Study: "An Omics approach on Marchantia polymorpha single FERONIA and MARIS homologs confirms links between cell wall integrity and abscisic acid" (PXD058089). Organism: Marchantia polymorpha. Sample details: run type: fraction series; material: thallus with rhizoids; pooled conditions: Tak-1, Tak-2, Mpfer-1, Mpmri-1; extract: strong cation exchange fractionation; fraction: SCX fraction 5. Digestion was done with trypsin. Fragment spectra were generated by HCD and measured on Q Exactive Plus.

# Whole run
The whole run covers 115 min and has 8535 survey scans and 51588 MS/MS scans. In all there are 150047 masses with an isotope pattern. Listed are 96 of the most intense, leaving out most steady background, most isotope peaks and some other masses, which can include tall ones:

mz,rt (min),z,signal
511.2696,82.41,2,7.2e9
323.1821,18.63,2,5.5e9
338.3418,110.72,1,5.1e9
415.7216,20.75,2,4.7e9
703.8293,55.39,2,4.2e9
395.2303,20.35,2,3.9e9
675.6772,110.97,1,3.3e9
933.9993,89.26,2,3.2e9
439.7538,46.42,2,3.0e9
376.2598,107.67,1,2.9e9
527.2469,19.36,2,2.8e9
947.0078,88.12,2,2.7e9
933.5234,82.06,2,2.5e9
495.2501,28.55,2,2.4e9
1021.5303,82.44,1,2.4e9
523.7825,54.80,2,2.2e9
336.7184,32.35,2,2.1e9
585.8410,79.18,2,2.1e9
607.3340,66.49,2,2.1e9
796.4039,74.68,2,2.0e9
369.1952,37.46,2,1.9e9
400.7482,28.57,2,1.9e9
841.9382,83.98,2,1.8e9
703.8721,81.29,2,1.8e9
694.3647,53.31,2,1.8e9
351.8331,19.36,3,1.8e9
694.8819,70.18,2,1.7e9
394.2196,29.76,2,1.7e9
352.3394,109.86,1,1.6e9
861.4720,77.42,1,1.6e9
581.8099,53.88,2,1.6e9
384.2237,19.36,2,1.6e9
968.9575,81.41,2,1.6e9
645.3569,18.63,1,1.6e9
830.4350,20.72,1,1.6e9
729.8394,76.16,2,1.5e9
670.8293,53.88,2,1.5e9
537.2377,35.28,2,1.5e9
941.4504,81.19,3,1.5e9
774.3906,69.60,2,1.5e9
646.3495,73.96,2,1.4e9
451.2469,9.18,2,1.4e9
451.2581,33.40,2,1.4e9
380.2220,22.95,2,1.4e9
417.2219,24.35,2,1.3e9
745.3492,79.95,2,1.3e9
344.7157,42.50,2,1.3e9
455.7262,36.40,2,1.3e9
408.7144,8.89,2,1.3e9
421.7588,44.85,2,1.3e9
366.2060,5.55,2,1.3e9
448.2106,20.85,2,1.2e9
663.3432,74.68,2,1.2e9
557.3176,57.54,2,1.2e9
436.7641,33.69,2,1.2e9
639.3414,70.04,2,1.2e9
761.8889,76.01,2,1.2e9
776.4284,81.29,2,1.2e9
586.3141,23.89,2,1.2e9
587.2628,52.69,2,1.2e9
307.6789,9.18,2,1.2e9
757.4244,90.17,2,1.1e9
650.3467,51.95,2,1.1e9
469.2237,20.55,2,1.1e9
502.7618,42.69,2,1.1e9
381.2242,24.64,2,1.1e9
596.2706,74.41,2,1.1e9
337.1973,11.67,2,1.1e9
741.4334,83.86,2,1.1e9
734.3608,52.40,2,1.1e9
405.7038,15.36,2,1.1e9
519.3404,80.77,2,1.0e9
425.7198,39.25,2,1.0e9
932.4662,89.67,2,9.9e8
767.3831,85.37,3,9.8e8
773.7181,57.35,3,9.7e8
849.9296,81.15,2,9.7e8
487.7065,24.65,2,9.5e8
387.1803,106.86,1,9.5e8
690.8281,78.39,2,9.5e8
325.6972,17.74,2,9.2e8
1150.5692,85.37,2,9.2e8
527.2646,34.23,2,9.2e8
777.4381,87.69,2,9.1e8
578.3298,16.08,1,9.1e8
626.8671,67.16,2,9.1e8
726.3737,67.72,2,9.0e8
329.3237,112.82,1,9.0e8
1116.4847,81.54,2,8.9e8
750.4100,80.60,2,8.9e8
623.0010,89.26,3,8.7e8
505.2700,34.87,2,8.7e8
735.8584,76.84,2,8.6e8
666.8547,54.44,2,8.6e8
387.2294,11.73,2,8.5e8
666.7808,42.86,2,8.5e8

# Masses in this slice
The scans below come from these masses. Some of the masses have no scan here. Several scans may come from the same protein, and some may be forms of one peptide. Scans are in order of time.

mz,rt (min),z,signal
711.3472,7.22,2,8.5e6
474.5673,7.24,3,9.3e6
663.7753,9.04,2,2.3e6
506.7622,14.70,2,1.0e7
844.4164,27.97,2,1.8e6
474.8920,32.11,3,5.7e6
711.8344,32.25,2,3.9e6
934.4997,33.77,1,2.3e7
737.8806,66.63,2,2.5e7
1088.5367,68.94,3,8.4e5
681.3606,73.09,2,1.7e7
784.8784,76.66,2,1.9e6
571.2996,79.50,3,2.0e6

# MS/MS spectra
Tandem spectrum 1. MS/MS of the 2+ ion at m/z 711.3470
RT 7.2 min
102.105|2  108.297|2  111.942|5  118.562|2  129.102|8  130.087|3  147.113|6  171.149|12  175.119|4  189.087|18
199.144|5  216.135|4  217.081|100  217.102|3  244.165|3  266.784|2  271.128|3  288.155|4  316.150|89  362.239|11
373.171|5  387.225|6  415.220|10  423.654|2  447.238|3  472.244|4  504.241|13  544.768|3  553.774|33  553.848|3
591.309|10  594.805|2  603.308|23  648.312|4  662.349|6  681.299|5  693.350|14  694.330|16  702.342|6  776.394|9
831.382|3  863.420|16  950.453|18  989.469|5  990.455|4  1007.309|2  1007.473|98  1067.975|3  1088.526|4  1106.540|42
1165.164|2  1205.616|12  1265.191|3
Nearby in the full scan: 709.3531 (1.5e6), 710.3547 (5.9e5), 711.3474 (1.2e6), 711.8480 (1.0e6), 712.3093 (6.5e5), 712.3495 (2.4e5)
Fragment matches: 147.113 = y1, 362.239 = y3, 591.309 = y6, 662.349 = y7, 776.394 = y8, 863.420 = y9, 950.453 = y10, 1007.473 = y11, 504.241 = y11(2+), 1106.540 = y12, 553.774 = y12(2+), 1205.616 = y13, 603.308 = y13(2+), 217.081 = b2, 316.150 = b3, 415.220 = b4, 472.244 = b5, 831.382 = b9, 129.102 = y1-H2O, 130.087 = y1-NH3, 989.469 = y11-H2O, 990.455 = y11-NH3, 1088.526 = y12-H2O, 544.768 = y12-H2O(2+), 189.087 = a2, 288.155 = a3, 387.225 = a4, 702.342 = p-H2O(2+), 171.149 = internal VV-CO, 199.144 = internal VV, 216.135 = internal SK
Call: SEVVGSSNAGGDSKK (confidence 99%)
Protein: Eukaryotic translation initiation factor 4 gamma 2 (AXG93_2145s1300, A0A176VZX5)

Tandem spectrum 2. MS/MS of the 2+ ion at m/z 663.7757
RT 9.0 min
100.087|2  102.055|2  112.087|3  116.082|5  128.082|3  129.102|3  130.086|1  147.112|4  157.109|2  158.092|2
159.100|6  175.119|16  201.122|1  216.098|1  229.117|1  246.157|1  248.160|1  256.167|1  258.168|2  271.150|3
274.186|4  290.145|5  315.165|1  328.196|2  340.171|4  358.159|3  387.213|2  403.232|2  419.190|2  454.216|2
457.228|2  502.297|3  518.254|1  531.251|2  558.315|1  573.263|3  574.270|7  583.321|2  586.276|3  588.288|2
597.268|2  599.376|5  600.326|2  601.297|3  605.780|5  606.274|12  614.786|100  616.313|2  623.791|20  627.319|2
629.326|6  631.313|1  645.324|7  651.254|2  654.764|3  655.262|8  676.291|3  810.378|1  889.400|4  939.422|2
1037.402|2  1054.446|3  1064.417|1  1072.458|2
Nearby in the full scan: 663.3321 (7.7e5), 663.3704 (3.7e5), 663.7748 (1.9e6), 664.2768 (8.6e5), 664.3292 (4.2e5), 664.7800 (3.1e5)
Fragment matches: 175.119 = y1, 290.145 = y2, 419.190 = y3, 676.291 = y6, 889.400 = y8, 271.150 = b2, 651.254 = b5, 1037.402 = b9, 157.109 = y1-H2O, 158.092 = y1-NH3, 1072.458 = y10-H3PO4, 340.171 = b3-H3PO4, 454.216 = b4-H3PO4, 810.378 = b8-H3PO4, 939.422 = b9-H3PO4, 1054.446 = b10-H3PO4, 614.786 = p-H3PO4(2+), 654.764 = p-H2O(2+), 655.262 = p-NH3(2+), 102.055 = imm(E), 112.087 = imm(R-NH3)
Call: RNS(+79.97)NVGAEEDR (confidence 99%)
Protein: Eukaryotic translation initiation factor 4 gamma 2 (AXG93_2145s1300, A0A176VZX5)

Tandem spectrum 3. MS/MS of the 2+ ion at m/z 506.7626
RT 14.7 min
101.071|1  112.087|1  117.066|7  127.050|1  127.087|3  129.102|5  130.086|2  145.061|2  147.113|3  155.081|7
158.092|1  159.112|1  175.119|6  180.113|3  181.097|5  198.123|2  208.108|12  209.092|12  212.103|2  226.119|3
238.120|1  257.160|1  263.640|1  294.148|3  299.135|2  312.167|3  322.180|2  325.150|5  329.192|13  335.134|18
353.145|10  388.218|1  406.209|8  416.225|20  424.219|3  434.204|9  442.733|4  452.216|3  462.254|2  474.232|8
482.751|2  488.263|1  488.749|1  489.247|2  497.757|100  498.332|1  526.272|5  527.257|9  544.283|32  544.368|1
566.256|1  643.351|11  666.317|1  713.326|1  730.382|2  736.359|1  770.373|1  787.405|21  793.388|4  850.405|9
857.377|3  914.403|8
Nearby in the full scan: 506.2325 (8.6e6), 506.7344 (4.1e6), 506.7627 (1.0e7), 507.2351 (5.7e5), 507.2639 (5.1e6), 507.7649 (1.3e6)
Fragment matches: 175.119 = y1, 329.192 = y3, 416.225 = y4, 544.283 = y5, 643.351 = y6, 322.180 = y6(2+), 730.382 = y7, 787.405 = y8, 442.733 = y9(2+), 226.119 = b2, 158.092 = y1-NH3, 312.167 = y3-NH3, 526.272 = y5-H2O, 527.257 = y5-NH3, 263.640 = y5-H2O(2+), 770.373 = y8-NH3, 208.108 = b2-H2O, 209.092 = b2-NH3, 353.145 = b4-NH3, 452.216 = b5-NH3, 666.317 = b7-H2O, 101.071 = a1, 198.123 = a2, 497.757 = p-H2O(2+), 117.066 = internal GS-CO, 127.050 = internal GS-H2O, 127.087 = internal PG-CO, 145.061 = internal GS, 155.081 = internal PG, 112.087 = imm(R-NH3)
Call: QPGSVQSPGR (confidence 99%)
Protein: Eukaryotic translation initiation factor 4 gamma 2 (AXG93_2145s1300, A0A176VZX5)

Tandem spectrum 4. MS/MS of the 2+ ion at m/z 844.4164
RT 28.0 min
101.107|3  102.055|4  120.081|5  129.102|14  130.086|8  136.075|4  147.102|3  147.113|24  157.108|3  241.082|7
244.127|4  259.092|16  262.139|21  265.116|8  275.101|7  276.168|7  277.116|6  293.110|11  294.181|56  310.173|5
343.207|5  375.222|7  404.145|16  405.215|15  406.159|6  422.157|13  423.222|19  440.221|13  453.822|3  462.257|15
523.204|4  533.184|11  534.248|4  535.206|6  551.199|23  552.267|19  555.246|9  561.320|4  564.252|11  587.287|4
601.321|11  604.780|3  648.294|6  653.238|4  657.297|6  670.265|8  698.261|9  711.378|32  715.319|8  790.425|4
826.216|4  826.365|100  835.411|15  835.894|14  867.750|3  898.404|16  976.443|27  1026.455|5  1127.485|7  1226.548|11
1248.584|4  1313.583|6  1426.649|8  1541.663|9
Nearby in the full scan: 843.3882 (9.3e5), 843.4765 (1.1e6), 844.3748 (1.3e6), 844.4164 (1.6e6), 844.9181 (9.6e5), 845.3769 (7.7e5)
Fragment matches: 147.113 = y1, 262.139 = y2, 375.222 = y3, 462.257 = y4, 561.320 = y5, 790.425 = y7, 1248.584 = y12, 440.221 = b4, 898.404 = b9, 1026.455 = b10, 1127.485 = b11, 564.252 = b11(2+), 1226.548 = b12, 1313.583 = b13, 657.297 = b13(2+), 129.102 = y1-H2O, 130.086 = y1-NH3, 244.127 = y2-H2O, 587.287 = y11-H2O(2+), 555.246 = b11-H2O(2+), 604.780 = b12-H2O(2+), 648.294 = b13-H2O(2+), 835.411 = p-H2O(2+), 835.894 = p-NH3(2+), 101.107 = imm(K)
Call: RPADGTQGDQTVSIDK (confidence 99%)
Protein: Eukaryotic translation initiation factor 4 gamma 2 (AXG93_2145s1300, A0A176VZX5)

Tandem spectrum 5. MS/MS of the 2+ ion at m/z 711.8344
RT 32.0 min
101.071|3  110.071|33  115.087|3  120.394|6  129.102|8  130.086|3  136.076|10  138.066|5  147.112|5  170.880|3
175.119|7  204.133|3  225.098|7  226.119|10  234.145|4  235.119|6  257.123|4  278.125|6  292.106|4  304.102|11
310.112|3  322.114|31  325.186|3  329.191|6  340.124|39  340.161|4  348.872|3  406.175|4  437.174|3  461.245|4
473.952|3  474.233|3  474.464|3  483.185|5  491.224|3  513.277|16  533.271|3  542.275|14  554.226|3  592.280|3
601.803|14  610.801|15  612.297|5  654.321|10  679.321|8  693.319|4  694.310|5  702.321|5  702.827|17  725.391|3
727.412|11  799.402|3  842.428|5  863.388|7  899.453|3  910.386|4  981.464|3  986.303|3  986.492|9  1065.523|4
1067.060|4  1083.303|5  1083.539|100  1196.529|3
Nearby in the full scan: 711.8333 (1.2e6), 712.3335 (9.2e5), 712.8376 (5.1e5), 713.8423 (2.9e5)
Fragment matches: 175.119 = y1, 329.191 = y3, 513.277 = y5, 727.412 = y7, 842.428 = y8, 899.453 = y9, 986.492 = y10, 1083.539 = y11, 542.275 = y11(2+), 610.801 = y12(2+), 654.321 = y13(2+), 340.124 = b3, 437.174 = b4, 910.386 = b9, 1065.523 = y11-H2O, 533.271 = y11-H2O(2+), 601.803 = y12-H2O(2+), 322.114 = b3-H2O, 702.827 = p-H2O(2+), 225.098 = internal SH, 235.119 = internal HP, 110.071 = imm(H)
Call: DSHPSGDTLPSPGR (confidence 99%)
Protein: Eukaryotic translation initiation factor 4 gamma 2 (AXG93_2145s1300, A0A176VZX5)

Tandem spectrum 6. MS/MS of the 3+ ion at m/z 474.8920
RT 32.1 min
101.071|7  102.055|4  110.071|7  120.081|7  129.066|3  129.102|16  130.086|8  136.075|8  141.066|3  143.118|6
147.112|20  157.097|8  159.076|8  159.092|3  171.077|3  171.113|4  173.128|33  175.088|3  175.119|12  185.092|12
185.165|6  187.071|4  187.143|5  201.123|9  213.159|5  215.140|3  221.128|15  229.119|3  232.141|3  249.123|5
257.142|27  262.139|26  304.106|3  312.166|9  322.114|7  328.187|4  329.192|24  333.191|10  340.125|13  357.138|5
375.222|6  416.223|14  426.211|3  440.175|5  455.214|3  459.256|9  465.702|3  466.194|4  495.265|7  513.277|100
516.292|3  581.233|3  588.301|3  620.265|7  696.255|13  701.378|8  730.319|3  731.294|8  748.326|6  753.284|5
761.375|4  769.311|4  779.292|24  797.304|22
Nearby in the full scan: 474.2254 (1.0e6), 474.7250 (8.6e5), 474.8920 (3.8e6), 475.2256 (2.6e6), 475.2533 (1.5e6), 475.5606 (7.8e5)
The same neutral mass as scan 5, in a different charge state and at about the same time. Recurring here: that scan's b3, y1, y3 and y5.
Fragment matches: 175.119 = y1, 232.141 = y2, 329.192 = y3, 416.223 = y4, 513.277 = y5, 257.142 = y5(2+), 340.125 = b3, 581.233 = b6, 696.255 = b7, 797.304 = b8, 312.166 = y3-NH3, 495.265 = y5-H2O, 322.114 = b3-H2O, 779.292 = b8-H2O, 769.311 = a8, 157.097 = internal PS-CO, 185.092 = internal PS, 187.143 = internal TL-CO, 215.140 = internal TL, 357.138 = internal PSGD, 110.071 = imm(H)
Call: DSHPSGDTLPSPGR (confidence 99%)
Protein: Eukaryotic translation initiation factor 4 gamma 2 (AXG93_2145s1300, A0A176VZX5)

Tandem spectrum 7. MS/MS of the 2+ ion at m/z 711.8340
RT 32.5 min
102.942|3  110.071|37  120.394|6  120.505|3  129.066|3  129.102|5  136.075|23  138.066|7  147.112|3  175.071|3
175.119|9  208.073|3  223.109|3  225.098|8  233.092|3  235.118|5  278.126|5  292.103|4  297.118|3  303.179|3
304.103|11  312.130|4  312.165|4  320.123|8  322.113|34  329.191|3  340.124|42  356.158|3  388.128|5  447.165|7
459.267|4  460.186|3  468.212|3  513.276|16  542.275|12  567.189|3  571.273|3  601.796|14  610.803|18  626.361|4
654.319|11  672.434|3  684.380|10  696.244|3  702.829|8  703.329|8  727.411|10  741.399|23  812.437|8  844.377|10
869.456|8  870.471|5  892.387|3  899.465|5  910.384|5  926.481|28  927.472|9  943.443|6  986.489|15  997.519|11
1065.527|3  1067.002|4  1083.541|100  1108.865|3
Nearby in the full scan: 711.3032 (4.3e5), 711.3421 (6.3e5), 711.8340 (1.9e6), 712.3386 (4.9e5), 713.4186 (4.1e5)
The same neutral mass as scan 6, in a different charge state and at about the same time. Recurring here: that scan's b3, y1, y3 and y5.
Fragment matches: 175.119 = y1, 329.191 = y3, 513.276 = y5, 626.361 = y6, 727.411 = y7, 899.465 = y9, 986.489 = y10, 1083.541 = y11, 542.275 = y11(2+), 610.803 = y12(2+), 654.319 = y13(2+), 340.124 = b3, 910.384 = b9, 312.165 = y3-NH3, 1065.527 = y11-H2O, 601.796 = y12-H2O(2+), 322.113 = b3-H2O, 175.071 = a2, 312.130 = a3, 702.829 = p-H2O(2+), 225.098 = internal SH, 235.118 = internal HP, 571.273 = internal PSGDTL, 110.071 = imm(H), 703.329 = p-H2O(2+) isotope
Call: DSHPSGDTLPSPGR (confidence 99%)
Protein: Eukaryotic translation initiation factor 4 gamma 2 (AXG93_2145s1300, A0A176VZX5)

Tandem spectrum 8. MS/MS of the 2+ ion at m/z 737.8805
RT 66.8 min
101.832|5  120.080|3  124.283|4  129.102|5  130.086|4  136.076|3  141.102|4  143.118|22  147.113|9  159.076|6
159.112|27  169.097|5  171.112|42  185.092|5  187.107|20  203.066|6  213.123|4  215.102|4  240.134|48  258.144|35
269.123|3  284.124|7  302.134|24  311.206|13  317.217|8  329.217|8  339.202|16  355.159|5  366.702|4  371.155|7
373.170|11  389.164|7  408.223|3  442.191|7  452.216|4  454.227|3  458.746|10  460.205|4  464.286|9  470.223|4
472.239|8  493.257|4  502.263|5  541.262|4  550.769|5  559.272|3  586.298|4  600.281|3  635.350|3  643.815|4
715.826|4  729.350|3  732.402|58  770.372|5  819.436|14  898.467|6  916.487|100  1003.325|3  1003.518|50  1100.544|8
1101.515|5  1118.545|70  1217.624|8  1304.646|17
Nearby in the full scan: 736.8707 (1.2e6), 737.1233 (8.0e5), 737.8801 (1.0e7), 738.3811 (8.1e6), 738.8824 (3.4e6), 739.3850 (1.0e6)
Fragment matches: 147.113 = y1, 317.217 = y3, 464.286 = y4, 635.350 = y6, 732.402 = y7, 366.702 = y7(2+), 819.436 = y8, 916.487 = y9, 458.746 = y9(2+), 1003.518 = y10, 502.263 = y10(2+), 1118.545 = y11, 1217.624 = y12, 1304.646 = y13, 171.112 = b2, 258.144 = b3, 472.239 = b5, 559.272 = b6, 129.102 = y1-H2O, 130.086 = y1-NH3, 493.257 = y10-H2O(2+), 1100.544 = y11-H2O, 1101.515 = y11-NH3, 550.769 = y11-H2O(2+), 643.815 = y13-H2O(2+), 240.134 = b3-H2O, 339.202 = b4-H2O, 454.227 = b5-H2O, 541.262 = b6-H2O, 143.118 = a2, 159.076 = internal AS, 159.112 = internal SV-CO, 169.097 = internal SV-H2O, 185.092 = internal SP, 187.107 = internal SV, 203.066 = internal DS, 215.102 = internal VD, 269.123 = internal PGN, 284.124 = internal SVD-H2O, 302.134 = internal SVD, 373.170 = internal ASVD, 389.164 = internal SVDS, 586.298 = internal PGNFGI, 120.080 = imm(F)
Call: VASVDSPSPGNFGIK (confidence 99%)
Protein: Eukaryotic translation initiation factor 4 gamma 2 (AXG93_2145s1300, A0A176VZX5)

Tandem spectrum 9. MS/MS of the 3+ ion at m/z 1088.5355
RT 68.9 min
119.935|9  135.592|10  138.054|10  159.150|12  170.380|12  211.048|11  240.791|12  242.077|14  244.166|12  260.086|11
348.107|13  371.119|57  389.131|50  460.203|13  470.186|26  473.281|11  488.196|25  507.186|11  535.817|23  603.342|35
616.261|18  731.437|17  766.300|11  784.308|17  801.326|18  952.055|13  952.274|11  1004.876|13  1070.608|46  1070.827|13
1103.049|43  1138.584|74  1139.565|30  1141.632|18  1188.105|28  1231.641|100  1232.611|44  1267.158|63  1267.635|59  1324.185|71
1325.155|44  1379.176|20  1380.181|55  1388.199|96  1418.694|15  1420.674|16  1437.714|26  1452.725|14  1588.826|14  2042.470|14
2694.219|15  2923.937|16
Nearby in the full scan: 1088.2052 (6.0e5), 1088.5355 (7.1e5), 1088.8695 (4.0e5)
Fragment matches: 603.342 = y6, 731.437 = y7, 1070.608 = y10, 535.817 = y10(2+), 1141.632 = y11, 1588.826 = y16, 1103.049 = y22(2+), 1138.584 = y23(2+), 1188.105 = y24(2+), 1231.641 = y25(2+), 1267.158 = y26(2+), 1324.185 = y27(2+), 1388.199 = y28(2+), 1437.714 = y29(2+), 260.086 = b3, 389.131 = b4, 488.196 = b5, 616.261 = b6, 801.326 = b8, 1379.176 = b28(2+), 242.077 = b3-H2O, 371.119 = b4-H2O, 470.186 = b5-H2O, 784.308 = b8-NH3, 460.203 = a5
Call: DGSEVQNASVASSAELESSSSVAPELKPSGSKK selected as M+1 (confidence 90%)
Protein: Eukaryotic translation initiation factor 4 gamma 2 (AXG93_2145s1300, A0A176VZX5)

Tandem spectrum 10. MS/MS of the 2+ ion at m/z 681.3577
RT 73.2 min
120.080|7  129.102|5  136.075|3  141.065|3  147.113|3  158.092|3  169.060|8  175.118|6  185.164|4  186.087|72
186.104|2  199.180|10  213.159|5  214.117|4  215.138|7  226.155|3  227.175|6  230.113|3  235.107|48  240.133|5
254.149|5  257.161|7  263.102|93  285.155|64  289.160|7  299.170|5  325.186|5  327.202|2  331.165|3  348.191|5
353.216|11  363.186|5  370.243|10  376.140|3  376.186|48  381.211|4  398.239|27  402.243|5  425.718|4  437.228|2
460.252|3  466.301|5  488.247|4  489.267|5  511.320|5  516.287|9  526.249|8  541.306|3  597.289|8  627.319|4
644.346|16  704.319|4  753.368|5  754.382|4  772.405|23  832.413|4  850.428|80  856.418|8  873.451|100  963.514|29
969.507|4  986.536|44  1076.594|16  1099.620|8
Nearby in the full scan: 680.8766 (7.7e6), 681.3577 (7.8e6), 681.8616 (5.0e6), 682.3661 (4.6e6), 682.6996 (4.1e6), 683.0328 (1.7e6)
Fragment matches: 175.118 = y1, 289.160 = y2, 402.243 = y3, 516.287 = y4, 644.346 = y5, 772.405 = y6, 873.451 = y7, 437.228 = y7(2+), 986.536 = y8, 1099.620 = y9, 263.102 = b2, 376.186 = b3, 489.267 = b4, 158.092 = y1-NH3, 627.319 = y5-NH3, 856.418 = y7-NH3, 969.507 = y8-NH3, 541.306 = y9-H2O(2+), 235.107 = a2, 348.191 = a3, 199.180 = internal LI-CO, 215.138 = internal IT, 227.175 = internal LI, 230.113 = internal TQ, 120.080 = imm(F)
Call: DFLITQQNLNR (confidence 90%)
Protein: Eukaryotic translation initiation factor 4 gamma 2 (AXG93_2145s1300, A0A176VZX5)
Further peaks fit a co-eluting peptide: ANVILPGVAYSEK, 2+, precursor 680.88. Ions: 147.113 = y1, 186.087 = b2, 285.155 = b3, 363.186 = y3, 398.239 = b4, 511.320 = b5, 526.249 = y4, 597.289 = y5, 850.428 = y8, 963.514 = y9, 1076.594 = y10

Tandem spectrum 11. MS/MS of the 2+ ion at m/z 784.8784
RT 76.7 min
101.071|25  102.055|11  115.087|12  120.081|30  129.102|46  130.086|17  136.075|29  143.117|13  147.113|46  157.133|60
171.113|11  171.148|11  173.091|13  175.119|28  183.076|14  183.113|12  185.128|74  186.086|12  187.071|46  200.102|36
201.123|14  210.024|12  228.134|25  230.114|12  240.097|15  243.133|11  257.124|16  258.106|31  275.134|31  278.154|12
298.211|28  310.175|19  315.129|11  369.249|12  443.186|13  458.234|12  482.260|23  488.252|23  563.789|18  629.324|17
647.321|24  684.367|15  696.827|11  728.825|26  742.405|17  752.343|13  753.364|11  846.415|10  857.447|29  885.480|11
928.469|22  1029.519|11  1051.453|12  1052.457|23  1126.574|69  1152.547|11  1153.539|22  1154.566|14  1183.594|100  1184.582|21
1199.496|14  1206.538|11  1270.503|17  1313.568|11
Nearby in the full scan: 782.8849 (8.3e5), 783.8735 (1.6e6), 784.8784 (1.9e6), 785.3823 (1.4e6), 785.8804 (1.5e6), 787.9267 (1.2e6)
Fragment matches: 147.113 = y1, 310.175 = y2, 482.260 = y4, 629.324 = y5, 742.405 = y6, 857.447 = y7, 928.469 = y8, 1029.519 = y9, 1126.574 = y10, 563.789 = y10(2+), 1183.594 = y11, 187.071 = b2, 258.106 = b3, 443.186 = b5, 129.102 = y1-H2O, 130.086 = y1-NH3, 647.321 = y12-H2O(2+), 240.097 = b3-H2O, 230.114 = a3, 173.091 = internal TA, 186.086 = internal QG, 200.102 = internal AQ, 257.124 = internal AQG, 315.129 = internal DAQ, 101.071 = imm(Q), 120.081 = imm(F), 136.075 = imm(Y)
Call: ADAQGPTADLFTAYK (confidence 90%)
Protein: Eukaryotic translation initiation factor 4 gamma 2 (AXG93_2145s1300, A0A176VZX5)

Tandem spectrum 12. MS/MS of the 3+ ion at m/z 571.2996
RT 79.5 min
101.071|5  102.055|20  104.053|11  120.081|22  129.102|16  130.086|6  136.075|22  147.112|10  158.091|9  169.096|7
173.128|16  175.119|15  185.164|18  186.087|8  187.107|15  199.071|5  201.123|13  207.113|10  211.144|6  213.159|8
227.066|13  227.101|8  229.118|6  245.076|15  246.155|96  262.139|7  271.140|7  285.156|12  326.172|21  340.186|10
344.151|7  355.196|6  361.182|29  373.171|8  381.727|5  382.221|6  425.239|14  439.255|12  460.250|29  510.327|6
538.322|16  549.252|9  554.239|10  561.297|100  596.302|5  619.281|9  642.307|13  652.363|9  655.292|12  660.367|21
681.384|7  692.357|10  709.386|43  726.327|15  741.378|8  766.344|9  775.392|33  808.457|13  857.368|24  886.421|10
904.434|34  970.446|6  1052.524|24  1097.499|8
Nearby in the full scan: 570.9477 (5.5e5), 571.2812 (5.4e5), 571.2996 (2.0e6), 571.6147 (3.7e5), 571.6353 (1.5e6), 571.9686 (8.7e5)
Fragment matches: 175.119 = y1, 246.155 = y2, 361.182 = y3, 460.250 = y4, 561.297 = y5, 660.367 = y6, 775.392 = y7, 904.434 = y8, 211.144 = b2, 340.186 = b3, 439.255 = b4, 538.322 = b5, 652.363 = b6, 709.386 = b7, 808.457 = b8, 1052.524 = b10, 158.091 = y1-NH3, 886.421 = y8-H2O, 692.357 = b7-NH3, 510.327 = a5, 173.128 = internal VT-CO, 201.123 = internal VT, 227.066 = internal ED-H2O, 227.101 = internal PE, 229.118 = internal EV, 245.076 = internal ED, 271.140 = internal VNG, 326.172 = internal PEV, 425.239 = internal PEVV, 596.302 = internal PEVVNG, 102.055 = imm(E)
Call: LPEVVNGVEDVTVDAR (confidence 95%)
Protein: Eukaryotic translation initiation factor 4 gamma 2 (AXG93_2145s1300, A0A176VZX5)

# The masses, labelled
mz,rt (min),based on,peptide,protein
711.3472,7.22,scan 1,SEVVGSSNAGGDSKK,Eukaryotic translation initiation factor 4 gamma 2 (A0A176VZX5)
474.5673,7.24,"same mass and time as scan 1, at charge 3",SEVVGSSNAGGDSKK,Eukaryotic translation initiation factor 4 gamma 2 (A0A176VZX5)
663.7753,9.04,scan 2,RNS(+79.97)NVGAEEDR,Eukaryotic translation initiation factor 4 gamma 2 (A0A176VZX5)
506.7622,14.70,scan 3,QPGSVQSPGR,Eukaryotic translation initiation factor 4 gamma 2 (A0A176VZX5)
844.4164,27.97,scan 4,RPADGTQGDQTVSIDK,Eukaryotic translation initiation factor 4 gamma 2 (A0A176VZX5)
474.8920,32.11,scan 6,DSHPSGDTLPSPGR,Eukaryotic translation initiation factor 4 gamma 2 (A0A176VZX5)
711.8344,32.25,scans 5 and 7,DSHPSGDTLPSPGR,Eukaryotic translation initiation factor 4 gamma 2 (A0A176VZX5)
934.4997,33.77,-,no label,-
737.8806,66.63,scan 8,VASVDSPSPGNFGIK,Eukaryotic translation initiation factor 4 gamma 2 (A0A176VZX5)
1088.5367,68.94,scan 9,DGSEVQNASVASSAELESSSSVAPELKPSGSKK selected as M+1,Eukaryotic translation initiation factor 4 gamma 2 (A0A176VZX5)
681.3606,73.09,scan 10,DFLITQQNLNR,Eukaryotic translation initiation factor 4 gamma 2 (A0A176VZX5)
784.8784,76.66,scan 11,ADAQGPTADLFTAYK,Eukaryotic translation initiation factor 4 gamma 2 (A0A176VZX5)
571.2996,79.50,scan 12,LPEVVNGVEDVTVDAR,Eukaryotic translation initiation factor 4 gamma 2 (A0A176VZX5)

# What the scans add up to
- Scans 1, 2, 3, 4, 5, 6, 7, 8, 9, 10, 11 and 12: 10 peptides of Eukaryotic translation initiation factor 4 gamma 2 (AXG93_2145s1300, A0A176VZX5). These scans cover residues 1145-1160, 1172-1187, 1406-1438, 1448-1462, 1476-1490, 1532-1546, 1551-1561, 1581-1594, 1609-1619 and 1623-1632 of its 2629 residues.